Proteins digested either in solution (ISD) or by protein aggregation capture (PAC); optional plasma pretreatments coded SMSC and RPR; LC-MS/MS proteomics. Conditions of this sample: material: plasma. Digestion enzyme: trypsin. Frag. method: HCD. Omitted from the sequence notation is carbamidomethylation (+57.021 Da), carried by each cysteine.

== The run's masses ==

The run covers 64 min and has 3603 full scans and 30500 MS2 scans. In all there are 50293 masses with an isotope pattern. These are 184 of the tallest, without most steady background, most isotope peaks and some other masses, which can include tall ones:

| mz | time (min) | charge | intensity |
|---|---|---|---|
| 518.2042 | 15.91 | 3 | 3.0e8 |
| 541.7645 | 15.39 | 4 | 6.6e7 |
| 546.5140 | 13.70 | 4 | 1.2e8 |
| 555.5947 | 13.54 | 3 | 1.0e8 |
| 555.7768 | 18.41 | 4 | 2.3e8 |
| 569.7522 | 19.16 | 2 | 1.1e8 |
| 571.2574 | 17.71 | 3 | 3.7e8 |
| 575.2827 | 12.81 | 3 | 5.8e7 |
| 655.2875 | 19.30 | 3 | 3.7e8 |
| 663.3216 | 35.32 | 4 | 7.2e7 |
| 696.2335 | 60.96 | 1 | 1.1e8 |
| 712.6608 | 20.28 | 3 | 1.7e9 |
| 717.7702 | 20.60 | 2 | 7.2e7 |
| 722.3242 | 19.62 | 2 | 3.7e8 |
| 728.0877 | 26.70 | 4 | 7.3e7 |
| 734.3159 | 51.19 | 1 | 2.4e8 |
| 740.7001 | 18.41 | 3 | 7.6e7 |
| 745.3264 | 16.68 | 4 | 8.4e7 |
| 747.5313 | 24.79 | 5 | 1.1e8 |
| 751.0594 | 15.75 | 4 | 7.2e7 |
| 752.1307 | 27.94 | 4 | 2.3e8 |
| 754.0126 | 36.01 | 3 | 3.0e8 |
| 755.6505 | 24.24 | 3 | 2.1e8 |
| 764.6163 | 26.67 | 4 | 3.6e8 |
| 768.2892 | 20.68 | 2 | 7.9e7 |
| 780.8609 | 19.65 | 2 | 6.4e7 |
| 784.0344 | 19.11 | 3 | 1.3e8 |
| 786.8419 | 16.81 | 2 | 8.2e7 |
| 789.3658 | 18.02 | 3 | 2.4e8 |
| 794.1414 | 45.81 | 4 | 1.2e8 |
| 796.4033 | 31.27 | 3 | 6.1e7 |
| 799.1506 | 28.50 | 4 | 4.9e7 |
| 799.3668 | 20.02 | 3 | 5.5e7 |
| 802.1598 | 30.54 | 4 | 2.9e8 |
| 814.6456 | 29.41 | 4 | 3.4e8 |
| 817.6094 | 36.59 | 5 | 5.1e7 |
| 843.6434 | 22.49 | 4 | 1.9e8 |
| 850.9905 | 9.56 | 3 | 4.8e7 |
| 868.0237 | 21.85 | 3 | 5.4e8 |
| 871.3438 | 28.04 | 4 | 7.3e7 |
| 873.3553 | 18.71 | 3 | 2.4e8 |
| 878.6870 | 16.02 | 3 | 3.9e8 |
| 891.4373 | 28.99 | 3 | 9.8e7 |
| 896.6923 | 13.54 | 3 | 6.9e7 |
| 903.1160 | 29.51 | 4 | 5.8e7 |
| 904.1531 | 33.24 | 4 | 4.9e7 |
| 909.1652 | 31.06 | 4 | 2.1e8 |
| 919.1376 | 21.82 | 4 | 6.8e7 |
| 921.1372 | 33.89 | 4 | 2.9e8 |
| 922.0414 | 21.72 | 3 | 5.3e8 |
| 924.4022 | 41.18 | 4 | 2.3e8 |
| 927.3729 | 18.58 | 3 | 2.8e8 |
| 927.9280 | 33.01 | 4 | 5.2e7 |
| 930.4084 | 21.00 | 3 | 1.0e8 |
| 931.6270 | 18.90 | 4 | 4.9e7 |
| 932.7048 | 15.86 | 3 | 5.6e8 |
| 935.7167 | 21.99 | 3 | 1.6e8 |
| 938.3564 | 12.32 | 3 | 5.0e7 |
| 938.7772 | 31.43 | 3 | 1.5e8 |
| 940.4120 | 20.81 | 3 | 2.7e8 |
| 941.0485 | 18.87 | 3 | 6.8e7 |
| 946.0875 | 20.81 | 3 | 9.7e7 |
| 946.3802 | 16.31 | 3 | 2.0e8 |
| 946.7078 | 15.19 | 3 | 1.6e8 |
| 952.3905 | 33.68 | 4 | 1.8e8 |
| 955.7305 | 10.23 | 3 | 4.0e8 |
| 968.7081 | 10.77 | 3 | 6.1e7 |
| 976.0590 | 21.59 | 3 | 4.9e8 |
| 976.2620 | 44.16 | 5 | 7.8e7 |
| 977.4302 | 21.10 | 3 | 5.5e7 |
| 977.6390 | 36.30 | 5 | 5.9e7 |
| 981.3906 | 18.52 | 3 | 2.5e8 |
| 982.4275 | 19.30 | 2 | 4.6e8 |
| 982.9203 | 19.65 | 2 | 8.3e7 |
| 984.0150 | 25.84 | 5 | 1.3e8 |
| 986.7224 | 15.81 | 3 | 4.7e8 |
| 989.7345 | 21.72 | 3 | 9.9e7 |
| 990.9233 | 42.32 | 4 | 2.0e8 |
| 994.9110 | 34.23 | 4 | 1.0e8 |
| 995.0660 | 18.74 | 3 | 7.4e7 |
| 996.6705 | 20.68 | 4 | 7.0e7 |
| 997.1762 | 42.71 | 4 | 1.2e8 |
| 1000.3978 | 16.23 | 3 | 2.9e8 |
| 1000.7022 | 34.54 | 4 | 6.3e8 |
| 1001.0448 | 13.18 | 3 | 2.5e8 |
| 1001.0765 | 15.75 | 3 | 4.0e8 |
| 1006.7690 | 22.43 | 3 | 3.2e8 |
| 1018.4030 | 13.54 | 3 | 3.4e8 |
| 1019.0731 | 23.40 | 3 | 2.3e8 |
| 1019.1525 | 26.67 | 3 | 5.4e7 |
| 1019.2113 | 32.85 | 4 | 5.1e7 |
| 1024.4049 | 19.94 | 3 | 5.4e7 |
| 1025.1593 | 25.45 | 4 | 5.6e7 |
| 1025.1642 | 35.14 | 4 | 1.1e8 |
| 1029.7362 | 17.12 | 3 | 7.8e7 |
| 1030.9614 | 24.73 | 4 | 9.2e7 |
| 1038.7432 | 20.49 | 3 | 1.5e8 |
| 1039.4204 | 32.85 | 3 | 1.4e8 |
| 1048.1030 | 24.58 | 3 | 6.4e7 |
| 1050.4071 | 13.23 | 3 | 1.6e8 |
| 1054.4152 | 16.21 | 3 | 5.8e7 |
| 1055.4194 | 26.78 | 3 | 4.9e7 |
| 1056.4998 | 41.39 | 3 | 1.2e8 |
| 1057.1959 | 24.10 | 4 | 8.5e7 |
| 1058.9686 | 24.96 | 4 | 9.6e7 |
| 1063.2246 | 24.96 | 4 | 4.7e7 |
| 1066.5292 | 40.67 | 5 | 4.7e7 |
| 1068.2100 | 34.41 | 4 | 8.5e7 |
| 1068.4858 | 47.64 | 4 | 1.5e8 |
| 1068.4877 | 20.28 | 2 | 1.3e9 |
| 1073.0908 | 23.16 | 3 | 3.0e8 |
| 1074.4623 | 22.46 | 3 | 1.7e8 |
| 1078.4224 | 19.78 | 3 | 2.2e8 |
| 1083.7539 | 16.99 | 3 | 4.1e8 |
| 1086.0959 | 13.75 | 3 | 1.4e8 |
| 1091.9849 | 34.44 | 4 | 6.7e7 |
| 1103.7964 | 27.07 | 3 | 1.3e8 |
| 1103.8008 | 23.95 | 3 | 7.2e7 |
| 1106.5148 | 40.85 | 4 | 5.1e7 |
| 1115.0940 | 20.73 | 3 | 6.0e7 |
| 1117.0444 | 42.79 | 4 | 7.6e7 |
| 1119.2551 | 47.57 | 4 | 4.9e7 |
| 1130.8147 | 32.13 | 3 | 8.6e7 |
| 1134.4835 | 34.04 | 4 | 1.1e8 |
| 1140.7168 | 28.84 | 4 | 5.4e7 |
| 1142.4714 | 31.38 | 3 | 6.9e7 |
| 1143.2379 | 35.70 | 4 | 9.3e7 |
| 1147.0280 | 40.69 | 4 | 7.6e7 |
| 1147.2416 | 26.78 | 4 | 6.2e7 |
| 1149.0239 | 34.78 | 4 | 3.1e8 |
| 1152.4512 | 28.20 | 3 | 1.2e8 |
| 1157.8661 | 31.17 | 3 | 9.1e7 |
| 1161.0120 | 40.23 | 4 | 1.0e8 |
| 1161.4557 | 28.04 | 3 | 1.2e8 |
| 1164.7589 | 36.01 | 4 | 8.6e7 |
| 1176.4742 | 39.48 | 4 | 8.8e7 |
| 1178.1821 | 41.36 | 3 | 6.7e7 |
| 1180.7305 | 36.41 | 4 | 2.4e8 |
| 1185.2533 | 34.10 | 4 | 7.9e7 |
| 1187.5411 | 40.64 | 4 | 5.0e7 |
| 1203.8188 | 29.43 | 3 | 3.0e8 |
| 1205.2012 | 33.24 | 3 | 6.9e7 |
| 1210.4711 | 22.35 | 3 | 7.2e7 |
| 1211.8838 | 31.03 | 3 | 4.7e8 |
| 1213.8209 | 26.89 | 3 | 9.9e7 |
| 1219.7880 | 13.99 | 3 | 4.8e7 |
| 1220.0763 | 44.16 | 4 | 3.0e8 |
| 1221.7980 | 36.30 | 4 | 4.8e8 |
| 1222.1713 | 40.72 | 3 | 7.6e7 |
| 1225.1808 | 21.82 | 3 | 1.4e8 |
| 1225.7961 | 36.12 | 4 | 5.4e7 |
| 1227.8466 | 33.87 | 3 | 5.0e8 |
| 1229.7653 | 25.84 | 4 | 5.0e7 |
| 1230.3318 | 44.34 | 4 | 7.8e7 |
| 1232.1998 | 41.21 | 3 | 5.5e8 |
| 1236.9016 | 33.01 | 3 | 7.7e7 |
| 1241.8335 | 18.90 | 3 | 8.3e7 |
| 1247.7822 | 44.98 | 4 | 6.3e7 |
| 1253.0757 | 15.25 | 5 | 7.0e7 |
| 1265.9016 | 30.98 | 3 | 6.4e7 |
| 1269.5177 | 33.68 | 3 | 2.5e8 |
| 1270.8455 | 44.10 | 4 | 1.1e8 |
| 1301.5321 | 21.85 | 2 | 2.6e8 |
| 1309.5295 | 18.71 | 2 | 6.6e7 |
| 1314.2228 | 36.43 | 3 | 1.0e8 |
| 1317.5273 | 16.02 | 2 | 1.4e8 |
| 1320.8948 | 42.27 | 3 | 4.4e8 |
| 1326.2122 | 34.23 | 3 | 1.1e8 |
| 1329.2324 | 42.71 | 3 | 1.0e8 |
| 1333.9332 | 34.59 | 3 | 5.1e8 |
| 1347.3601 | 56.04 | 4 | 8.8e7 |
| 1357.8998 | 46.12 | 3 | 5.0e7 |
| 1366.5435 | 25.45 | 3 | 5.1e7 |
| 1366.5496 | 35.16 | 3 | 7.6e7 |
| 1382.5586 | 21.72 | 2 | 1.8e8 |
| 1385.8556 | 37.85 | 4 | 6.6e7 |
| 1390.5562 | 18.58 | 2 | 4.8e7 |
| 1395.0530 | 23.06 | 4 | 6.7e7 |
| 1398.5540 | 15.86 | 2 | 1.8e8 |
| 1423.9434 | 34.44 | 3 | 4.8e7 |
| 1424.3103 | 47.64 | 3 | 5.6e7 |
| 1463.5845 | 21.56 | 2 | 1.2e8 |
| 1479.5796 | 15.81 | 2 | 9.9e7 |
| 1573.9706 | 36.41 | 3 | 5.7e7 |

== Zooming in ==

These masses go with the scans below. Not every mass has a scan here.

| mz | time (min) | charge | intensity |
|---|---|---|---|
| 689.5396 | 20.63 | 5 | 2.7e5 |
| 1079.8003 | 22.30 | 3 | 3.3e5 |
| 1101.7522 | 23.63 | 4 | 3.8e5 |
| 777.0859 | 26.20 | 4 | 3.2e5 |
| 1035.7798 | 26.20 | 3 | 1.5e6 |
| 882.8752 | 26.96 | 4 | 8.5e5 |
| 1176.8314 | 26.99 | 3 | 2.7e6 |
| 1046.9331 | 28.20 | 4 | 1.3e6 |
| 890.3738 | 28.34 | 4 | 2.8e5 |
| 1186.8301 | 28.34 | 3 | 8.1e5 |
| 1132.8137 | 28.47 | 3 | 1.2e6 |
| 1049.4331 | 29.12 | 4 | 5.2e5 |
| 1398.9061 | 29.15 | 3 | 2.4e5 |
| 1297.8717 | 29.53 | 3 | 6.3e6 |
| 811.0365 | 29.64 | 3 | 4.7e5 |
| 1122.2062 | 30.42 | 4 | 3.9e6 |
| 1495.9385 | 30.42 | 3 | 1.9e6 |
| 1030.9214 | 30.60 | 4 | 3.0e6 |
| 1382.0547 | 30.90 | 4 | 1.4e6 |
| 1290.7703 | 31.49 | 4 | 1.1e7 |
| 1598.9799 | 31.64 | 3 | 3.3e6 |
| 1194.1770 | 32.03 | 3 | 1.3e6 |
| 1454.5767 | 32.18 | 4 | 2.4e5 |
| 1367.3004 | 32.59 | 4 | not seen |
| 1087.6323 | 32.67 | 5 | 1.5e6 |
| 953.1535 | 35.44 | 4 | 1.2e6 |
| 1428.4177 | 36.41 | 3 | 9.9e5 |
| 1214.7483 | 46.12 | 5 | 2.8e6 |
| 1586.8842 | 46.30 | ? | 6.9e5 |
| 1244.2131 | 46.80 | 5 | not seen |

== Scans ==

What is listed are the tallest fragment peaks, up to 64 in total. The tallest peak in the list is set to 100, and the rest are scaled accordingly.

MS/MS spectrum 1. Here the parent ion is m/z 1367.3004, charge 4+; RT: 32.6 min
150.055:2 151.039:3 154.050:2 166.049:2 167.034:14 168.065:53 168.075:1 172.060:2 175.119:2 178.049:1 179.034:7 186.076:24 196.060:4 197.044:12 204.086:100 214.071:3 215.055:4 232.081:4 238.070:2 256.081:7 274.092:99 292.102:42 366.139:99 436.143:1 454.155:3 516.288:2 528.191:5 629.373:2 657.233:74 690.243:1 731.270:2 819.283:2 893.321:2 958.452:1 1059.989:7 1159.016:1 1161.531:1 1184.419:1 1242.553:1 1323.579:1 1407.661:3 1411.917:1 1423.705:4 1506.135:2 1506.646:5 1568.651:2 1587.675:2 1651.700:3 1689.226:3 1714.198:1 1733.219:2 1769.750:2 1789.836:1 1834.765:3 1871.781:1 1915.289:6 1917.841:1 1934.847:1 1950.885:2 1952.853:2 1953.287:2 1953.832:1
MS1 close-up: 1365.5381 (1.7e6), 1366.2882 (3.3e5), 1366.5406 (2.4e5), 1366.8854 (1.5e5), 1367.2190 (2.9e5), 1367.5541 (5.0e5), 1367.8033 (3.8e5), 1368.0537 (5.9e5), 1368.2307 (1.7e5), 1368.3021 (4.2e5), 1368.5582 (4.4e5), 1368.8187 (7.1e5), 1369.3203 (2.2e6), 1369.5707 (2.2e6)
Fragment ions: 168.065 is ox HexNAc-2H2O, 175.119 is y1, 186.076 is ox HexNAc-H2O, 204.086 is ox HexNAc, 274.092 is ox NeuAc-H2O, 292.102 is ox NeuAc, 366.139 is ox HexHexNAc, 516.288 is y4, 528.191 is ox Hex2HexNAc, 629.373 is y5, 657.233 is ox HexHexNAcNeuAc, 958.452 is Y0++, 1059.989 is Y1++, 1161.531 is Y2++, 1242.553 is Y3++, 1323.579 is Y4++
Best match: QDQCIYNTTYLNVQR carrying about 3550 Da of N-glycan of unsettled composition, 0.90

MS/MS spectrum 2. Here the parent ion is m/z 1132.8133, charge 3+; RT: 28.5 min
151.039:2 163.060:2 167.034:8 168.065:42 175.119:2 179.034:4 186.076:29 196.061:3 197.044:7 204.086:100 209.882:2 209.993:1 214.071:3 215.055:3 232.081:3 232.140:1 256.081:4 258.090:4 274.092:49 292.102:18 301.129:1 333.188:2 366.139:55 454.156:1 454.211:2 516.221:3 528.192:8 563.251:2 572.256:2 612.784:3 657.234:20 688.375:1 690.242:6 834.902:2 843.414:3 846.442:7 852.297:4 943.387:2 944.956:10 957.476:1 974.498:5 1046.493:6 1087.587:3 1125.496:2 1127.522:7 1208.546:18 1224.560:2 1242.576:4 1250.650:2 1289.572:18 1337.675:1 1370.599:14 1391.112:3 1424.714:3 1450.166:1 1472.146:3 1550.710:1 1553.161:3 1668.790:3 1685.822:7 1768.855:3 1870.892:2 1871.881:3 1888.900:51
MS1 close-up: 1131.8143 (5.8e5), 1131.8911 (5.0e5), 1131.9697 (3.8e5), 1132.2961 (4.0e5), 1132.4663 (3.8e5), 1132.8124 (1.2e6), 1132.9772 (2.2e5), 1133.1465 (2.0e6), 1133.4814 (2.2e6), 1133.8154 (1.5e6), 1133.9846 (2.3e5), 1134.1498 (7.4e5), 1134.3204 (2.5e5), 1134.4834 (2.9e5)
Fragment ions: 168.065 is ox HexNAc-2H2O, 175.119 is y1, 186.076 is ox HexNAc-H2O, 204.086 is ox HexNAc, 232.140 is y2, 274.092 is ox NeuAc-H2O, 292.102 is ox NeuAc, 333.188 is y3, 366.139 is ox HexHexNAc, 528.192 is ox Hex2HexNAc, 657.234 is ox HexHexNAcNeuAc, 688.375 is y6, 843.414 is Y0++, 846.442 is y8, 944.956 is Y1++, 957.476 is y9-NH3, 974.498 is y9, 1046.493 is Y2++, 1087.587 is y10, 1127.522 is Y3++, 1208.546 is Y4++, 1250.650 is y11, 1289.572 is Y5++, 1337.675 is y12, 1424.714 is y13, 1685.822 is Y0, 1888.900 is Y1
Best match: FN[Glycan:HexNAc3Hex5NeuAc1]SSYLQGTNQITGR, 0.90

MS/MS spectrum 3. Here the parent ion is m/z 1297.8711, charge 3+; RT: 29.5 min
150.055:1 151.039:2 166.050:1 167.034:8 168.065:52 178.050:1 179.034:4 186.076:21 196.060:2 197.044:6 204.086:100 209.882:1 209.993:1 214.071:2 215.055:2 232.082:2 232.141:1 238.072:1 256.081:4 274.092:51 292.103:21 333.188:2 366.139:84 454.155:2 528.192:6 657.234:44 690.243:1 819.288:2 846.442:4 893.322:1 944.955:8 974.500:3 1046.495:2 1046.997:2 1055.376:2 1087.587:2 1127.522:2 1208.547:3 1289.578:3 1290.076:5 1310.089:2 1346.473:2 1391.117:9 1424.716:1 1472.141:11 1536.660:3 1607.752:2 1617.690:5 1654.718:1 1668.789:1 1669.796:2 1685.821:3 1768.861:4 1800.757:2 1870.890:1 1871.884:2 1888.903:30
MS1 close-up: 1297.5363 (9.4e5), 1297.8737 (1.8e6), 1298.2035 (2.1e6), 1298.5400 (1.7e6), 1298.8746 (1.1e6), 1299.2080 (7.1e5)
Fragment ions: 168.065 is ox HexNAc-2H2O, 186.076 is ox HexNAc-H2O, 204.086 is ox HexNAc, 232.141 is y2, 274.092 is ox NeuAc-H2O, 292.103 is ox NeuAc, 333.188 is y3, 366.139 is ox HexHexNAc, 528.192 is ox Hex2HexNAc, 657.234 is ox HexHexNAcNeuAc, 846.442 is y8, 944.955 is Y1++, 974.500 is y9, 1046.495 is Y2++, 1046.997 is Y2++ 13C, 1087.587 is y10, 1127.522 is Y3++, 1208.547 is Y4++, 1289.578 is Y5++, 1290.076 is Y5++ 13C, 1424.716 is y13, 1685.821 is Y0, 1888.903 is Y1
Best match: FN[Glycan:HexNAc4Hex5NeuAc2]SSYLQGTNQITGR selected as M+1, 0.90

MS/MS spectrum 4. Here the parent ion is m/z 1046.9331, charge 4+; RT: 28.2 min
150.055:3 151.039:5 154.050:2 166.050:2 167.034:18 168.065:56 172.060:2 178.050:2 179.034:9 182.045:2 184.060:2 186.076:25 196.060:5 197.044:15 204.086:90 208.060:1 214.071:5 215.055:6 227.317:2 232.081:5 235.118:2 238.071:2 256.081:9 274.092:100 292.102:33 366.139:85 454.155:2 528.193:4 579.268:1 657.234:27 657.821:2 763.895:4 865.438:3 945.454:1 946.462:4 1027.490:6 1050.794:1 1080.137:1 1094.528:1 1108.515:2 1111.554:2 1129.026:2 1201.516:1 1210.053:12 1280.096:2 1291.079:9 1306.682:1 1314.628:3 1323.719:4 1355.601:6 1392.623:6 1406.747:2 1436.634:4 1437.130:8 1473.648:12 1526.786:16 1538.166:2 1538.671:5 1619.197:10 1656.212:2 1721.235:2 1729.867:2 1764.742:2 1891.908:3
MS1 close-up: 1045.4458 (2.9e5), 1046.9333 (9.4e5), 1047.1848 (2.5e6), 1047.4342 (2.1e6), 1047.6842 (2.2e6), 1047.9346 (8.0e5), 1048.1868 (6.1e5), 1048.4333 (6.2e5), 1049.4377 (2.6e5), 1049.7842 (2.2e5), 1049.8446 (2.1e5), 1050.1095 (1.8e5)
Fragment ions: no ion series assigned
Best match: unknown

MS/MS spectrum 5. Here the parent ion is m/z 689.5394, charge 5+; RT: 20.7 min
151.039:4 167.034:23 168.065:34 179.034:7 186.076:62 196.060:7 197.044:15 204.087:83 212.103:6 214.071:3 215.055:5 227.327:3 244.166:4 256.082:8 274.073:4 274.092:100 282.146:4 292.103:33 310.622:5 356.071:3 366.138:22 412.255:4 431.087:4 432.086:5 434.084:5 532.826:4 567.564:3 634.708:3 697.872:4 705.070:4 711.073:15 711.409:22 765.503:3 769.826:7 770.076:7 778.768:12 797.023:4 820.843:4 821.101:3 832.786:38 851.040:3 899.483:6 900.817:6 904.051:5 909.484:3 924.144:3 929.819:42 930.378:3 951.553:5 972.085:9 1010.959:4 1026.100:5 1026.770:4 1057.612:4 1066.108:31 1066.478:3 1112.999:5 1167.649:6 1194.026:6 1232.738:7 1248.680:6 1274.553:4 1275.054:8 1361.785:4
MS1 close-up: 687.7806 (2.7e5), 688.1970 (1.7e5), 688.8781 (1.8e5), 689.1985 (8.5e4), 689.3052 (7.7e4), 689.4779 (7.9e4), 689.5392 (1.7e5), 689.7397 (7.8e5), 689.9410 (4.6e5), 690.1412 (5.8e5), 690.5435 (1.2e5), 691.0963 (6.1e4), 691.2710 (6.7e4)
Fragment ions: no ion series assigned
Best match: none found

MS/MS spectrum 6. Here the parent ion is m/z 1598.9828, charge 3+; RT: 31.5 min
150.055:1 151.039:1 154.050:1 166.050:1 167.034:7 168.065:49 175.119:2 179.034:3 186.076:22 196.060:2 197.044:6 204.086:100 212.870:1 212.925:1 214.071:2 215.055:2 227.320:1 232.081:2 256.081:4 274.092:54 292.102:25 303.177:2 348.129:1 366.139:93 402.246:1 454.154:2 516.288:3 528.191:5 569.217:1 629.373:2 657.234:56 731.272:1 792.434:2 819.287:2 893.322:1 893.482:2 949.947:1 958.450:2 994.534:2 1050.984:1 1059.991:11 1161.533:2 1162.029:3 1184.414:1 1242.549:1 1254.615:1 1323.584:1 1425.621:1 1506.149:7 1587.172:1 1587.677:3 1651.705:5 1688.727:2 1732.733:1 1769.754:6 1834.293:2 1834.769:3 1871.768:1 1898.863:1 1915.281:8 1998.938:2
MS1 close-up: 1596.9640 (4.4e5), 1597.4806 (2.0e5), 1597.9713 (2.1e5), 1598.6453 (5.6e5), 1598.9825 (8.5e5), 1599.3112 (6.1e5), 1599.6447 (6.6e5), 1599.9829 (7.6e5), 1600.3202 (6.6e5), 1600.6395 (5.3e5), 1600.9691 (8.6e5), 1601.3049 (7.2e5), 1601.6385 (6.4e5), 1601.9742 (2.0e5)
Fragment ions: 168.065 is ox HexNAc-2H2O, 175.119 is y1, 186.076 is ox HexNAc-H2O, 204.086 is ox HexNAc, 274.092 is ox NeuAc-H2O, 292.102 is ox NeuAc, 303.177 is y2, 366.139 is ox HexHexNAc, 402.246 is y3, 516.288 is y4, 528.191 is ox Hex2HexNAc, 629.373 is y5, 657.234 is ox HexHexNAcNeuAc, 792.434 is y6, 893.482 is y7, 958.450 is Y0++, 994.534 is y8, 1059.991 is Y1++, 1161.533 is Y2++, 1162.029 is Y2++ 13C, 1242.549 is Y3++, 1254.615 is y10-NH3, 1323.584 is Y4++
Best match: QDQCIYNTTYLNVQR carrying about 2879 Da of N-glycan of unsettled composition, 0.90

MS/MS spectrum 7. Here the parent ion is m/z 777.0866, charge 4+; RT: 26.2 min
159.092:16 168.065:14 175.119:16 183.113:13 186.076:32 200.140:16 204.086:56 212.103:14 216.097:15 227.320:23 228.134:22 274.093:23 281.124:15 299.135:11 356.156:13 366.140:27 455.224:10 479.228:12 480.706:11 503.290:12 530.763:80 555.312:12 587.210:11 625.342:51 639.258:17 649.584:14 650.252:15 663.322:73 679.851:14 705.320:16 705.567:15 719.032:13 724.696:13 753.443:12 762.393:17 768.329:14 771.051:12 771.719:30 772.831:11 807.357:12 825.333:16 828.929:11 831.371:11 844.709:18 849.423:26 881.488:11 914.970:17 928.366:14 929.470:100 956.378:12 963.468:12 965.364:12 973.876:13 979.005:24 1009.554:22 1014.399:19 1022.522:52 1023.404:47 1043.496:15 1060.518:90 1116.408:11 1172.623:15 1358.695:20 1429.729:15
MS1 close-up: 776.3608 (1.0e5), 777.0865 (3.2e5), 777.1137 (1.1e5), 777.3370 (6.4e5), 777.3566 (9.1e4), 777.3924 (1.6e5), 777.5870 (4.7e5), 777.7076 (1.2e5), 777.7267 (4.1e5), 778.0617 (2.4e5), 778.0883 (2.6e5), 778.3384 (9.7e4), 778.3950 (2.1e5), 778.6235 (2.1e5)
Fragment ions: 175.119 is y1, 200.140 is a2, 228.134 is b2, 281.124 is internal PNS-H2O, 299.135 is internal PNS, 503.290 is y4, 530.763 is y9++, 587.210 is b5-NH3, 663.322 is y5, 762.393 is y6, 772.831 is parent-NH3++++, 831.371 is b7, 849.423 is y7, 963.468 is y8, 965.364 is b16-NH3++, 973.876 is b16++, 1014.399 is b17-H2O++, 1023.404 is b17++, 1043.496 is y9-NH3, 1060.518 is y9
Best match: QVCTDINECETGQHNCVPNSVCINTR, 0.90

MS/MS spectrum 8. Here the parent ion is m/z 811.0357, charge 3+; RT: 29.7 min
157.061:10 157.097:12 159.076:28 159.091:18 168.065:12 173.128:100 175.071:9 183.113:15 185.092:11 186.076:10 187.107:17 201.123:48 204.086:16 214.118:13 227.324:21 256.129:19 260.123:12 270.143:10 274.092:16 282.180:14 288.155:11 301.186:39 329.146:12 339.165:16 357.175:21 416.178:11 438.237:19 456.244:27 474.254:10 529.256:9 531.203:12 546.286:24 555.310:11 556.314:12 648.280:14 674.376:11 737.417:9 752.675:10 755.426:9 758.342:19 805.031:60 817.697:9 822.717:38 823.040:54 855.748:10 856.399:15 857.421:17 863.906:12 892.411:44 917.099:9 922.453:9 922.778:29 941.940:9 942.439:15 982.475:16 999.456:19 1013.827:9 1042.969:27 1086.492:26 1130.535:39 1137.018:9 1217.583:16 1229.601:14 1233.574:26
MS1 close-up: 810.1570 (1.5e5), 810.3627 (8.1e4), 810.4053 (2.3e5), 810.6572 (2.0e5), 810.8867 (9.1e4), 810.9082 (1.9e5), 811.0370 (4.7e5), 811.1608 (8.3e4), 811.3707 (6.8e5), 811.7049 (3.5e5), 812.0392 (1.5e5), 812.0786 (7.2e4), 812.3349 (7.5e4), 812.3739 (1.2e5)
Fragment ions: 159.076 is b2, 159.091 is W immonium, 187.107 is y2-NH3, 214.118 is internal VGG, 260.123 is b3, 301.186 is y3, 329.146 is b4-H2O, 416.178 is b5-H2O, 438.237 is y4, 531.203 is b6-H2O, 648.280 is b7, 758.342 is y20+++, 805.031 is parent-H2O+++, 857.421 is y7, 863.906 is y14++, 892.411 is y15++, 941.940 is y16++, 942.439 is y16++ 13C, 999.456 is y17++, 1042.969 is y18++, 1086.492 is y19++, 1130.535 is y9, 1137.018 is y20++, 1229.601 is y10
Best match: TGTSSDVGGYNYVSWYQQHPGK, 0.99

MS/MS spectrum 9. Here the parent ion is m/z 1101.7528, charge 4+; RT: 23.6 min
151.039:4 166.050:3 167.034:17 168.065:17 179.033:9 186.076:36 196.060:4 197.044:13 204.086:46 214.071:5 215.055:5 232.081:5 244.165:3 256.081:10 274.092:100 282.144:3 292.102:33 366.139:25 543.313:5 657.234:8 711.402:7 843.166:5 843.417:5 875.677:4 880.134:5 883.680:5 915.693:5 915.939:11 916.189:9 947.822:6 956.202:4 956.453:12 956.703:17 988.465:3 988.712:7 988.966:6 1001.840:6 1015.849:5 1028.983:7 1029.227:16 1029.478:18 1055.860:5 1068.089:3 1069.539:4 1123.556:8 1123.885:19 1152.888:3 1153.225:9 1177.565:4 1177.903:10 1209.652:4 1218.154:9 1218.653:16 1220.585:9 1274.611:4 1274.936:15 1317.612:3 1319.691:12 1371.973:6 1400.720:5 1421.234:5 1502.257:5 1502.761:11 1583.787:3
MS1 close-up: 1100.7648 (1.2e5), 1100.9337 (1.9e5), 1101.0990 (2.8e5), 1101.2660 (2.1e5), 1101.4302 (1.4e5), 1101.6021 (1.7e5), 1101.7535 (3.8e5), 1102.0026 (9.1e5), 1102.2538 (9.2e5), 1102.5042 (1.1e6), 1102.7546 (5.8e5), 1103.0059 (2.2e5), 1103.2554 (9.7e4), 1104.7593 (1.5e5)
Fragment ions: no ion series assigned
Best match: none found

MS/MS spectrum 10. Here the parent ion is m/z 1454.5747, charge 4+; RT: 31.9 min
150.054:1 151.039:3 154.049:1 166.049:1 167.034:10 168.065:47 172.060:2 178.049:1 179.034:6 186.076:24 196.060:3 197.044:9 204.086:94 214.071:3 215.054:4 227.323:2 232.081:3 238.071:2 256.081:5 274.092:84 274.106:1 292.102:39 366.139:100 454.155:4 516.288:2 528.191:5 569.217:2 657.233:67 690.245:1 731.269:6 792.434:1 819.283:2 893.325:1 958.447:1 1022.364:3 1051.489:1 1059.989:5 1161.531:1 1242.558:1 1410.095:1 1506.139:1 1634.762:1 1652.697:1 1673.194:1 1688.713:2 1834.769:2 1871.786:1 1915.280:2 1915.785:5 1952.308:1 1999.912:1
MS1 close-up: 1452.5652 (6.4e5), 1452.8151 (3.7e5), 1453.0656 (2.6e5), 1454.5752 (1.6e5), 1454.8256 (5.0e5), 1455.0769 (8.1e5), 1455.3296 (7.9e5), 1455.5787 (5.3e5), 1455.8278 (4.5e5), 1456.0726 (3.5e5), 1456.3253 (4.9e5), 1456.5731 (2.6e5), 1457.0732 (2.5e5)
Fragment ions: no ion series assigned
Best match: unknown

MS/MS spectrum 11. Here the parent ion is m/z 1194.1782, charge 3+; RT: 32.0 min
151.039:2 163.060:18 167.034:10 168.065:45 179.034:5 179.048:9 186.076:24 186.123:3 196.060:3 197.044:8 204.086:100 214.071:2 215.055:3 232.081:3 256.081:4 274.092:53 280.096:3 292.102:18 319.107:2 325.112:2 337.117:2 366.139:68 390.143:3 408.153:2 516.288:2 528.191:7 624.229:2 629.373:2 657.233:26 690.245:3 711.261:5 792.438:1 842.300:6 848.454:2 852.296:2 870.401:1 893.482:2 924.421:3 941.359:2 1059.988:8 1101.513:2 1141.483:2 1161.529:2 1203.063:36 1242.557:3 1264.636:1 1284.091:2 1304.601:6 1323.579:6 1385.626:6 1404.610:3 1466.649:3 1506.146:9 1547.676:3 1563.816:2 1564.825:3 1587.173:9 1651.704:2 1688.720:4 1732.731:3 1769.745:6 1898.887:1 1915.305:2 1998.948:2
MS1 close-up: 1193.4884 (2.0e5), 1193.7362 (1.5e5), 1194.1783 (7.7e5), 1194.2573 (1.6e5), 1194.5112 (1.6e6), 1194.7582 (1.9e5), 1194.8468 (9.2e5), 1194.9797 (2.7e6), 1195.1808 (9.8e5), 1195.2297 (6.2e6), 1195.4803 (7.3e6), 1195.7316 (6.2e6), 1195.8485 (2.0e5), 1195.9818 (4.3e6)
Fragment ions: 168.065 is ox HexNAc-2H2O, 186.076 is ox HexNAc-H2O, 204.086 is ox HexNAc, 366.139 is ox HexHexNAc, 516.288 is y4, 528.191 is ox Hex2HexNAc, 629.373 is y5, 792.438 is y6, 893.482 is y7, 1059.988 is Y1++, 1161.529 is Y2++, 1242.557 is Y3++, 1323.579 is Y4++, 1404.610 is Y5++
Best match: QDQCIYNTTYLNVQR plus an N-glycan near 1664 Da; its composition is open, taking the precursor as the M+1 isotope peak, 0.90

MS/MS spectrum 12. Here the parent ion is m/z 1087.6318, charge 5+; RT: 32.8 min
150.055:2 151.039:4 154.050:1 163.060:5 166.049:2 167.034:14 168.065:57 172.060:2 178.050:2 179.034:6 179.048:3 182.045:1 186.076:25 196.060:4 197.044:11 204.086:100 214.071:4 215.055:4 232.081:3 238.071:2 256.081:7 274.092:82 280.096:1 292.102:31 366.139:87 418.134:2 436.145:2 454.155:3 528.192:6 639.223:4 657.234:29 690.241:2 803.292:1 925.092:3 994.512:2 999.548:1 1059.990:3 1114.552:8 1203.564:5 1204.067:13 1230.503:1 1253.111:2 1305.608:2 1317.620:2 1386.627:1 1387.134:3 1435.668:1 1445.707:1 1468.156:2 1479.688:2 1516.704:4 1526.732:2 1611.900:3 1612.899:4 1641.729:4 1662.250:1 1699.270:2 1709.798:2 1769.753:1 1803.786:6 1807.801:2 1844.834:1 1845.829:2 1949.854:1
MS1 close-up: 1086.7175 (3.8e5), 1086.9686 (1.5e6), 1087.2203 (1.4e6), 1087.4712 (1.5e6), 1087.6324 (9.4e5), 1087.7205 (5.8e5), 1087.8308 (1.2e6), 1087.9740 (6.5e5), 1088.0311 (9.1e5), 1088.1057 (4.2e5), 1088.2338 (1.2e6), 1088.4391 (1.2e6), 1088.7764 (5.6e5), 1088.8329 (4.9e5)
Fragment ions: no ion series assigned
Best match: none found

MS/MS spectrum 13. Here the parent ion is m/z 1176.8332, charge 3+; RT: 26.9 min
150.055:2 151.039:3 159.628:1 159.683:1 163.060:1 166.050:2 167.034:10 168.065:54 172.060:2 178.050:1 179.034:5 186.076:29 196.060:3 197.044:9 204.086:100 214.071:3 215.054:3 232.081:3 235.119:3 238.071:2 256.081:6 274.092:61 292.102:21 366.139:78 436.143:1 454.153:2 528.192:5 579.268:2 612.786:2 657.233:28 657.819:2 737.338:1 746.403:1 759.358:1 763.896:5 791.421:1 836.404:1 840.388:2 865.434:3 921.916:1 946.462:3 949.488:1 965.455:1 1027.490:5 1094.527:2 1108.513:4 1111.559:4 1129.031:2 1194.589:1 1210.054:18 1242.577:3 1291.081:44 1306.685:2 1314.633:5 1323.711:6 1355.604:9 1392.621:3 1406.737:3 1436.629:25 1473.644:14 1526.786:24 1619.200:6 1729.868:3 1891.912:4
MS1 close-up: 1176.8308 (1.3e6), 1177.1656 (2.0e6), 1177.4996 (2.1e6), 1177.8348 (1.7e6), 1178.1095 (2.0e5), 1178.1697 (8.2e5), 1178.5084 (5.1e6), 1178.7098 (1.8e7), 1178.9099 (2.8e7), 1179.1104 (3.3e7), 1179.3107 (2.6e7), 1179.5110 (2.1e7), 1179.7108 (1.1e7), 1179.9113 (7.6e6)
Fragment ions: 168.065 is ox HexNAc-2H2O, 186.076 is ox HexNAc-H2O, 204.086 is ox HexNAc, 235.119 is internal PH, 274.092 is ox NeuAc-H2O, 292.102 is ox NeuAc, 366.139 is ox HexHexNAc, 528.192 is ox Hex2HexNAc, 579.268 is internal PHMNV, 657.233 is ox HexHexNAcNeuAc, 746.403 is y7, 763.896 is Y1++, 791.421 is b7, 865.434 is Y2++, 946.462 is Y3++, 949.488 is b9, 1027.490 is Y4++, 1094.527 is y10-NH3, 1108.513 is Y5++, 1111.559 is y10, 1323.711 is Y0, 1526.786 is Y1, 1729.868 is Y2, 1891.912 is Y3
Best match: LVPHMN[Glycan:HexNAc4Hex5NeuAc2]VSAVEK, 0.90

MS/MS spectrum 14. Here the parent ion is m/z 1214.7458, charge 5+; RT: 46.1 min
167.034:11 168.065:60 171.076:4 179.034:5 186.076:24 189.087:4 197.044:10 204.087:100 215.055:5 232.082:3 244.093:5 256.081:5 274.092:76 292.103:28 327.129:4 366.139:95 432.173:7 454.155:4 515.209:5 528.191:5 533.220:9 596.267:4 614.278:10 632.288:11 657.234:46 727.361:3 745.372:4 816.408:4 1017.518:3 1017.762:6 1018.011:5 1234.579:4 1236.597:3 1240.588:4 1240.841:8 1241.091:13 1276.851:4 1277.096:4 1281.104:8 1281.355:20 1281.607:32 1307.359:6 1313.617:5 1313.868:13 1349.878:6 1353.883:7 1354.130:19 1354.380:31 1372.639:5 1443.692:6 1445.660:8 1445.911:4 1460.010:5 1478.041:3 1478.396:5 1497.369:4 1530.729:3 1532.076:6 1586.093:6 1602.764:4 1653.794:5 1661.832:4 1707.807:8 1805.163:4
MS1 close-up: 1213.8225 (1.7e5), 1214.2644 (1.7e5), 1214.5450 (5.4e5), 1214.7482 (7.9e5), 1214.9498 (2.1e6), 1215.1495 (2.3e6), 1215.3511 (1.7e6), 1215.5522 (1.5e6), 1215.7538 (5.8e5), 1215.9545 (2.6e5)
Fragment ions: no ion series assigned
Best match: not identified

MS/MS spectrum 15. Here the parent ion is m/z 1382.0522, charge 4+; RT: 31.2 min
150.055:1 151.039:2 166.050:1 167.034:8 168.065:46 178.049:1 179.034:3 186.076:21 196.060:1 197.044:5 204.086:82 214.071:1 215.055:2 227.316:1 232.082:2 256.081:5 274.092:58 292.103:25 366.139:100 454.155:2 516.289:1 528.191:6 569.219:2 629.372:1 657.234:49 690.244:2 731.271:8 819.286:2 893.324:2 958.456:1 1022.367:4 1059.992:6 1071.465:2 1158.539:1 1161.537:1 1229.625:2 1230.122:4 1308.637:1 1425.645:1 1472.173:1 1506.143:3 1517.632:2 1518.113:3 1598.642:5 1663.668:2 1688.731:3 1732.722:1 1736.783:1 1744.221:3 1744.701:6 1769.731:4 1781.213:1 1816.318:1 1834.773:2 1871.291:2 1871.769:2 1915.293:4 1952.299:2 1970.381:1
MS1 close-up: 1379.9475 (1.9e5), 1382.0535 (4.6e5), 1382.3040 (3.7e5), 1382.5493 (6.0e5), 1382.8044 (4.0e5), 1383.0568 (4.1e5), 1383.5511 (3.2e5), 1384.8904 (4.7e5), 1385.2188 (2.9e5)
Fragment ions: no ion series assigned
Best match: unassigned

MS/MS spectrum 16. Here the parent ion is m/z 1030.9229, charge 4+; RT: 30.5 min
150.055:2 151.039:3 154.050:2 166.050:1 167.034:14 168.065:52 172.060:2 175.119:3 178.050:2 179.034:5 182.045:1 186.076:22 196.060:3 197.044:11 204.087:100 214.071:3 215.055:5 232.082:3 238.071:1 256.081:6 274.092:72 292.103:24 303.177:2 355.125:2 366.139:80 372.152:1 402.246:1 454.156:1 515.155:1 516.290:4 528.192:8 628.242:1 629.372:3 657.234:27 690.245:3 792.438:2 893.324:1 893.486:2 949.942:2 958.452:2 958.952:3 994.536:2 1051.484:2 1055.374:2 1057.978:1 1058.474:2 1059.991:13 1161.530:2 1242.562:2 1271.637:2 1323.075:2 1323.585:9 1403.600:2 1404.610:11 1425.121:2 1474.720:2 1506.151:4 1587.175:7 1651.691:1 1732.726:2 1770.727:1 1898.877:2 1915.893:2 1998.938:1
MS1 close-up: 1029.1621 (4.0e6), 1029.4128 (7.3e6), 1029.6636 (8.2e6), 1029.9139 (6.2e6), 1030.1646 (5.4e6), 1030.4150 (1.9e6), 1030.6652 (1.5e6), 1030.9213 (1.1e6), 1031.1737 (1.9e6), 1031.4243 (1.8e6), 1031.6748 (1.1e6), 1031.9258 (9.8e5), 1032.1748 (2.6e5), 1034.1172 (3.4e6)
Fragment ions: 168.065 is ox HexNAc-2H2O, 175.119 is y1, 186.076 is ox HexNAc-H2O, 204.087 is ox HexNAc, 274.092 is ox NeuAc-H2O, 292.103 is ox NeuAc, 303.177 is y2, 355.125 is b3-NH3, 366.139 is ox HexHexNAc, 372.152 is b3, 402.246 is y3, 515.155 is b4-NH3, 516.290 is y4, 528.192 is ox Hex2HexNAc, 628.242 is b5-NH3, 629.372 is y5, 657.234 is ox HexHexNAcNeuAc, 792.438 is y6, 893.486 is y7, 958.452 is Y0++, 958.952 is Y0++ 13C, 994.536 is y8, 1059.991 is Y1++, 1161.530 is Y2++, 1242.562 is Y3++, 1271.637 is y10, 1323.585 is Y4++, 1404.610 is Y5++, 1915.893 is Y0
Best match: QDQCIYN[Glycan:HexNAc4Hex5NeuAc2]TTYLNVQR, 0.90

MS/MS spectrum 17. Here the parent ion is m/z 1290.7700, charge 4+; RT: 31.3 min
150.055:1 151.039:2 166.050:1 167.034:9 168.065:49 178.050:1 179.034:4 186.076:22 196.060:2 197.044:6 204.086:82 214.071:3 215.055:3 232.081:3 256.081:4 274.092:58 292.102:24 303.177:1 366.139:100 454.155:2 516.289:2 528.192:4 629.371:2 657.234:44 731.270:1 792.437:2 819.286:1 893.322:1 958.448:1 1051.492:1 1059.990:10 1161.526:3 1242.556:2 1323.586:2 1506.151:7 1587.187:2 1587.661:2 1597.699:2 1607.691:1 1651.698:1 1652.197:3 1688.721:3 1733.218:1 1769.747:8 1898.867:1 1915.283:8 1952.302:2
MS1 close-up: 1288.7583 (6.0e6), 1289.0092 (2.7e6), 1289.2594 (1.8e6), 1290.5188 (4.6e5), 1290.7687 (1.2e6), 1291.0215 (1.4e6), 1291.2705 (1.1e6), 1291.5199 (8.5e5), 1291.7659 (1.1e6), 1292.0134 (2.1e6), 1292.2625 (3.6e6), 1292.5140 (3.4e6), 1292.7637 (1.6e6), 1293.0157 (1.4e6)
Fragment ions: 168.065 is ox HexNAc-2H2O, 186.076 is ox HexNAc-H2O, 204.086 is ox HexNAc, 274.092 is ox NeuAc-H2O, 292.102 is ox NeuAc, 303.177 is y2, 366.139 is ox HexHexNAc, 516.289 is y4, 528.192 is ox Hex2HexNAc, 629.371 is y5, 657.234 is ox HexHexNAcNeuAc, 792.437 is y6, 958.448 is Y0++, 1059.990 is Y1++, 1161.526 is Y2++, 1242.556 is Y3++, 1323.586 is Y4++
Best match: QDQCIYNTTYLNVQR, glycosylated (about 3244 Da of glycan, composition uncertain), 0.90

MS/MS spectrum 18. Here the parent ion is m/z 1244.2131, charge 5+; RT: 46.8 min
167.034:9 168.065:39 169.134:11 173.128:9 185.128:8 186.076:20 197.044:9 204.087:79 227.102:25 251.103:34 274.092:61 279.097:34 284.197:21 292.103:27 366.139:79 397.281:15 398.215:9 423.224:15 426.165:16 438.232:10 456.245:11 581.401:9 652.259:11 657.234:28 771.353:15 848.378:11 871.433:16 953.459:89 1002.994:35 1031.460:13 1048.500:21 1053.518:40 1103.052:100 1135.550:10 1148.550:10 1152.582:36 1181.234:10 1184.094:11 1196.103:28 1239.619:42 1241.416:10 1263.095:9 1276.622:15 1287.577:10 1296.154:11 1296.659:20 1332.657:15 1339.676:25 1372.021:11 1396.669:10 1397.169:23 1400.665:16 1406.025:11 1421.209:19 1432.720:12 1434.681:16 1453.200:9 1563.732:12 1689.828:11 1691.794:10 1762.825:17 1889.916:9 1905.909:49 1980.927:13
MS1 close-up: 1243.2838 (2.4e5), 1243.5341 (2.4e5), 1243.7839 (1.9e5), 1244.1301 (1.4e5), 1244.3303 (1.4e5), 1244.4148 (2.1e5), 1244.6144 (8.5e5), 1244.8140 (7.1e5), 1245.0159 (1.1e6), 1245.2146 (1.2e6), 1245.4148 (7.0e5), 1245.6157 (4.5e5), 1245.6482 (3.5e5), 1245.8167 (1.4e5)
Fragment ions: no ion series assigned
Best match: unassigned

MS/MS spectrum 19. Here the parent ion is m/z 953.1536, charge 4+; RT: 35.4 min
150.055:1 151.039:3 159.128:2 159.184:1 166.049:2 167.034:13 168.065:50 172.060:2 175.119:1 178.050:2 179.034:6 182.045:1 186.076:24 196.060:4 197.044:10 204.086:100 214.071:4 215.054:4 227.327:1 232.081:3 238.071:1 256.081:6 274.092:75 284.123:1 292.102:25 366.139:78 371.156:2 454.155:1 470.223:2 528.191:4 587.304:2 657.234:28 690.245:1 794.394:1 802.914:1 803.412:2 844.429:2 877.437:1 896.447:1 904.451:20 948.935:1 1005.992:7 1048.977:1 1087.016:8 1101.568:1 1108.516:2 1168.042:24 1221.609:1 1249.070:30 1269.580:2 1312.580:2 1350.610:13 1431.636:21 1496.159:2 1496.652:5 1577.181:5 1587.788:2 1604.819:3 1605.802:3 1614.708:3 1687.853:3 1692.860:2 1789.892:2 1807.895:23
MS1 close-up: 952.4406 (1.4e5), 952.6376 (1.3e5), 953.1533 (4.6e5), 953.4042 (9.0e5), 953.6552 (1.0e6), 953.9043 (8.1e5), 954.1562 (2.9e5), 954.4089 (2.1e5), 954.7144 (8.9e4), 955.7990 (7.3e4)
Fragment ions: no ion series assigned
Best match: unidentified

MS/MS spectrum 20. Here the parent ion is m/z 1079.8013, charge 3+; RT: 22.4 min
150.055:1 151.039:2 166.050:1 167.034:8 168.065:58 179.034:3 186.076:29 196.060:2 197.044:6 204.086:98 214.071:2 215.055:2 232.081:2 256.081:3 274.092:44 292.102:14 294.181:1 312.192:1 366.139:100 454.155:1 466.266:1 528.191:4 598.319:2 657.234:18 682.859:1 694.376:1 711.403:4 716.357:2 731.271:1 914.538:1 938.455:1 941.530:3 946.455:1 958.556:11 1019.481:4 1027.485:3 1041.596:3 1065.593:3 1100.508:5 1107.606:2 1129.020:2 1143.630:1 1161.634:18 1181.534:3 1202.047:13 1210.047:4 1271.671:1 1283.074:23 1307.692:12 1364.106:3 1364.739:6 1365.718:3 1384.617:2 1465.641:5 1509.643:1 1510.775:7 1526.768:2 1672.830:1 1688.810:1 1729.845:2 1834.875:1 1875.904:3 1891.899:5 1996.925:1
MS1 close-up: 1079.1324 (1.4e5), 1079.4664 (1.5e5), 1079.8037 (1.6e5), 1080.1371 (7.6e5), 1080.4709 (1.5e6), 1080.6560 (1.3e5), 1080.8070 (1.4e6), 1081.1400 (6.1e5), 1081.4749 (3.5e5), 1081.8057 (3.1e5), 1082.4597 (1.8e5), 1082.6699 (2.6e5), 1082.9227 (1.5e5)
Fragment ions: 168.065 is ox HexNAc-2H2O, 186.076 is ox HexNAc-H2O, 204.086 is ox HexNAc, 274.092 is ox NeuAc-H2O, 292.102 is ox NeuAc, 294.181 is b3-H2O, 312.192 is b3, 366.139 is ox HexHexNAc, 466.266 is b5-H2O, 528.191 is ox Hex2HexNAc, 598.319 is b6, 657.234 is ox HexHexNAcNeuAc, 682.859 is Y2++, 694.376 is b7-NH3, 711.403 is b7, 958.556 is Y0, 1161.634 is Y1, 1364.739 is Y2, 1526.768 is Y3, 1688.810 is Y4
Best match: TPLTANITK plus an N-glycan near 2279 Da; its composition is open, 0.90

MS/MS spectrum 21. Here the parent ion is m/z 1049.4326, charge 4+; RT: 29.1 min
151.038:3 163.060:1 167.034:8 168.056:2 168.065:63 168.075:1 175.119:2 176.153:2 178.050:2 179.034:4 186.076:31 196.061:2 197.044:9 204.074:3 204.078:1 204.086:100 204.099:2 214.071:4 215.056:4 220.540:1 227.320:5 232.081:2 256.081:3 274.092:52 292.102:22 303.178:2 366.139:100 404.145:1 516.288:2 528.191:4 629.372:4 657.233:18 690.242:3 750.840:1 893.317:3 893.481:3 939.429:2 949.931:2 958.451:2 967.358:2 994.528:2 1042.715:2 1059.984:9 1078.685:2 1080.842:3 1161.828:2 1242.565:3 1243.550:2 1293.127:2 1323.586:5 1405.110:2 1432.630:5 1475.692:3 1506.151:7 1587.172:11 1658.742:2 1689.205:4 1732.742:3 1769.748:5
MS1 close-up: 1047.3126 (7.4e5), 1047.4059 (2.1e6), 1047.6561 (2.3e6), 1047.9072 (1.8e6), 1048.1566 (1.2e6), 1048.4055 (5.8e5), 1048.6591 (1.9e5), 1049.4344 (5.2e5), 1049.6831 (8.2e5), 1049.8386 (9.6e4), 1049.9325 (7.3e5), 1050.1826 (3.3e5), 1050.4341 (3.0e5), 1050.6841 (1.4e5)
Fragment ions: 168.065 is ox HexNAc-2H2O, 175.119 is y1, 186.076 is ox HexNAc-H2O, 204.086 is ox HexNAc, 274.092 is ox NeuAc-H2O, 292.102 is ox NeuAc, 303.178 is y2, 366.139 is ox HexHexNAc, 516.288 is y4, 528.191 is ox Hex2HexNAc, 629.372 is y5, 657.233 is ox HexHexNAcNeuAc, 893.481 is y7, 958.451 is Y0++, 994.528 is y8, 1059.984 is Y1++, 1242.565 is Y3++, 1323.586 is Y4++
Best match: QDQCIYN[Glycan:HexNAc5Hex6NeuAc1]TTYLNVQR, 0.90

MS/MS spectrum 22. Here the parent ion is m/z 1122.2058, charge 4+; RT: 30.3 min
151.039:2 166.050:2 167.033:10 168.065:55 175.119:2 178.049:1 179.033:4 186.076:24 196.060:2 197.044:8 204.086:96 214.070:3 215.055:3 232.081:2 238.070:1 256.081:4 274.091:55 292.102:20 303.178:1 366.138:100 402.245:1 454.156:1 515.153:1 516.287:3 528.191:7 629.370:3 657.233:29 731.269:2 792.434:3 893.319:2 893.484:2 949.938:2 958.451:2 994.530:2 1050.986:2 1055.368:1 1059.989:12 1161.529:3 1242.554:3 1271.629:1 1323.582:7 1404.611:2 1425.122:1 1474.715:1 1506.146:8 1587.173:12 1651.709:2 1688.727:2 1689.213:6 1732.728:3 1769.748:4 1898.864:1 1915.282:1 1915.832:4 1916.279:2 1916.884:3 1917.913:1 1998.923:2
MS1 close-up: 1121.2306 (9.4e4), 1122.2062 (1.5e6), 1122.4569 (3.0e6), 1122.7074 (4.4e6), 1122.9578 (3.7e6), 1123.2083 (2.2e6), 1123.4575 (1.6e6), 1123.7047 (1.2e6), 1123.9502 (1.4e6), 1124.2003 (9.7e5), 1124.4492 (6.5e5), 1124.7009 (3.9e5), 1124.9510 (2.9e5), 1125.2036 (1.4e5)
Fragment ions: 168.065 is ox HexNAc-2H2O, 175.119 is y1, 186.076 is ox HexNAc-H2O, 204.086 is ox HexNAc, 274.091 is ox NeuAc-H2O, 292.102 is ox NeuAc, 303.178 is y2, 366.138 is ox HexHexNAc, 402.245 is y3, 515.153 is b4-NH3, 516.287 is y4, 528.191 is ox Hex2HexNAc, 629.370 is y5, 657.233 is ox HexHexNAcNeuAc, 792.434 is y6, 893.484 is y7, 958.451 is Y0++, 994.530 is y8, 1059.989 is Y1++, 1161.529 is Y2++, 1242.554 is Y3++, 1271.629 is y10, 1323.582 is Y4++, 1404.611 is Y5++
Best match: QDQCIYN[Glycan:HexNAc5Hex6NeuAc2]TTYLNVQR, 0.90

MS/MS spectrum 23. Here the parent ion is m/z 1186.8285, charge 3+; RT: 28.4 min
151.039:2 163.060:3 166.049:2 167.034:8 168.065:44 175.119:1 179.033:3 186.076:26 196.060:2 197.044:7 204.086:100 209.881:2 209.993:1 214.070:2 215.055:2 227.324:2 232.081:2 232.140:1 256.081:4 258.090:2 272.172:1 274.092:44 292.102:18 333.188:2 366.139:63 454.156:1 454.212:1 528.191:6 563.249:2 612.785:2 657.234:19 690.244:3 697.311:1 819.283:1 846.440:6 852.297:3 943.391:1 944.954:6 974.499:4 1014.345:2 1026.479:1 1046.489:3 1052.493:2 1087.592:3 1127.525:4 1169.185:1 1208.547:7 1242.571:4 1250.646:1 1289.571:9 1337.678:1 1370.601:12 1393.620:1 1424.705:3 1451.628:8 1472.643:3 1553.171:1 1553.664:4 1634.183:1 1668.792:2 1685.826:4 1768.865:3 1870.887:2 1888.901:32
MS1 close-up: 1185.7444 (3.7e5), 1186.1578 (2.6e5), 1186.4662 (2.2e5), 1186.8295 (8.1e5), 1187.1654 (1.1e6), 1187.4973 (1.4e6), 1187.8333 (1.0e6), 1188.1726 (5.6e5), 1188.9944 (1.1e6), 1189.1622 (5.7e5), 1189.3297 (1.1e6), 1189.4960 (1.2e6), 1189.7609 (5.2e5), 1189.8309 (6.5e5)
Fragment ions: 168.065 is ox HexNAc-2H2O, 175.119 is y1, 186.076 is ox HexNAc-H2O, 204.086 is ox HexNAc, 232.140 is y2, 274.092 is ox NeuAc-H2O, 292.102 is ox NeuAc, 333.188 is y3, 366.139 is ox HexHexNAc, 528.191 is ox Hex2HexNAc, 657.234 is ox HexHexNAcNeuAc, 846.440 is y8, 944.954 is Y1++, 974.499 is y9, 1046.489 is Y2++, 1087.592 is y10, 1127.525 is Y3++, 1208.547 is Y4++, 1250.646 is y11, 1289.571 is Y5++, 1337.678 is y12, 1424.705 is y13, 1685.826 is Y0, 1888.901 is Y1
Best match: FN[Glycan:HexNAc3Hex6NeuAc1]SSYLQGTNQITGR, 0.90

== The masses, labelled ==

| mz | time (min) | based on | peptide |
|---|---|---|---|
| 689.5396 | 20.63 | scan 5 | no label |
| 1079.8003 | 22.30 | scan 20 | TPLTANITK with an N-glycan of about 2279 Da, composition not settled |
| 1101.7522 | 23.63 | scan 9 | no label |
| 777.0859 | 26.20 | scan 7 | QVCTDINECETGQHNCVPNSVCINTR |
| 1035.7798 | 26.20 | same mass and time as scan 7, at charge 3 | QVCTDINECETGQHNCVPNSVCINTR |
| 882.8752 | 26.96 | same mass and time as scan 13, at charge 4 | LVPHMN[Glycan:HexNAc4Hex5NeuAc2]VSAVEK |
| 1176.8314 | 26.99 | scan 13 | LVPHMN[Glycan:HexNAc4Hex5NeuAc2]VSAVEK |
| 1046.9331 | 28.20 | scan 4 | no label |
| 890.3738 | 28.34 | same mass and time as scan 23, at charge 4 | FN[Glycan:HexNAc3Hex6NeuAc1]SSYLQGTNQITGR |
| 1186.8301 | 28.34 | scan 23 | FN[Glycan:HexNAc3Hex6NeuAc1]SSYLQGTNQITGR |
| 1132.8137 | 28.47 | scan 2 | FN[Glycan:HexNAc3Hex5NeuAc1]SSYLQGTNQITGR |
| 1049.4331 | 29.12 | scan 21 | QDQCIYN[Glycan:HexNAc5Hex6NeuAc1]TTYLNVQR |
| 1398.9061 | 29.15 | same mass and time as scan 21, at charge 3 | QDQCIYN[Glycan:HexNAc5Hex6NeuAc1]TTYLNVQR |
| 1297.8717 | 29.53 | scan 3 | FN[Glycan:HexNAc4Hex5NeuAc2]SSYLQGTNQITGR selected as M+1 |
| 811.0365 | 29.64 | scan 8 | TGTSSDVGGYNYVSWYQQHPGK |
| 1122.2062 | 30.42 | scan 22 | QDQCIYN[Glycan:HexNAc5Hex6NeuAc2]TTYLNVQR |
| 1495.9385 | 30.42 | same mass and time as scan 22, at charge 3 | QDQCIYN[Glycan:HexNAc5Hex6NeuAc2]TTYLNVQR |
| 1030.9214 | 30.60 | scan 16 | QDQCIYN[Glycan:HexNAc4Hex5NeuAc2]TTYLNVQR |
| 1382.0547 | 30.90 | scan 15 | no label |
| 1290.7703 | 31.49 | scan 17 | QDQCIYNTTYLNVQR, glycosylated (about 3244 Da of glycan, composition uncertain) |
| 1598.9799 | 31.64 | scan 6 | QDQCIYNTTYLNVQR with an N-glycan of about 2879 Da, composition not settled |
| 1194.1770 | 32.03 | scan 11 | QDQCIYNTTYLNVQR plus an N-glycan near 1664 Da; its composition is open, taking the precursor as the M+1 isotope peak |
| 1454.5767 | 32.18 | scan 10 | no label |
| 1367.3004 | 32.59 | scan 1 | QDQCIYNTTYLNVQR with an N-glycan of about 3550 Da, composition not settled |
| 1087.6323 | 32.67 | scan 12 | no label |
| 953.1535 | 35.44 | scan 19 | no label |
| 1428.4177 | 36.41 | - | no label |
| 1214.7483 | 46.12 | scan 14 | no label |
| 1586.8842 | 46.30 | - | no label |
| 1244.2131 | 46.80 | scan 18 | no label |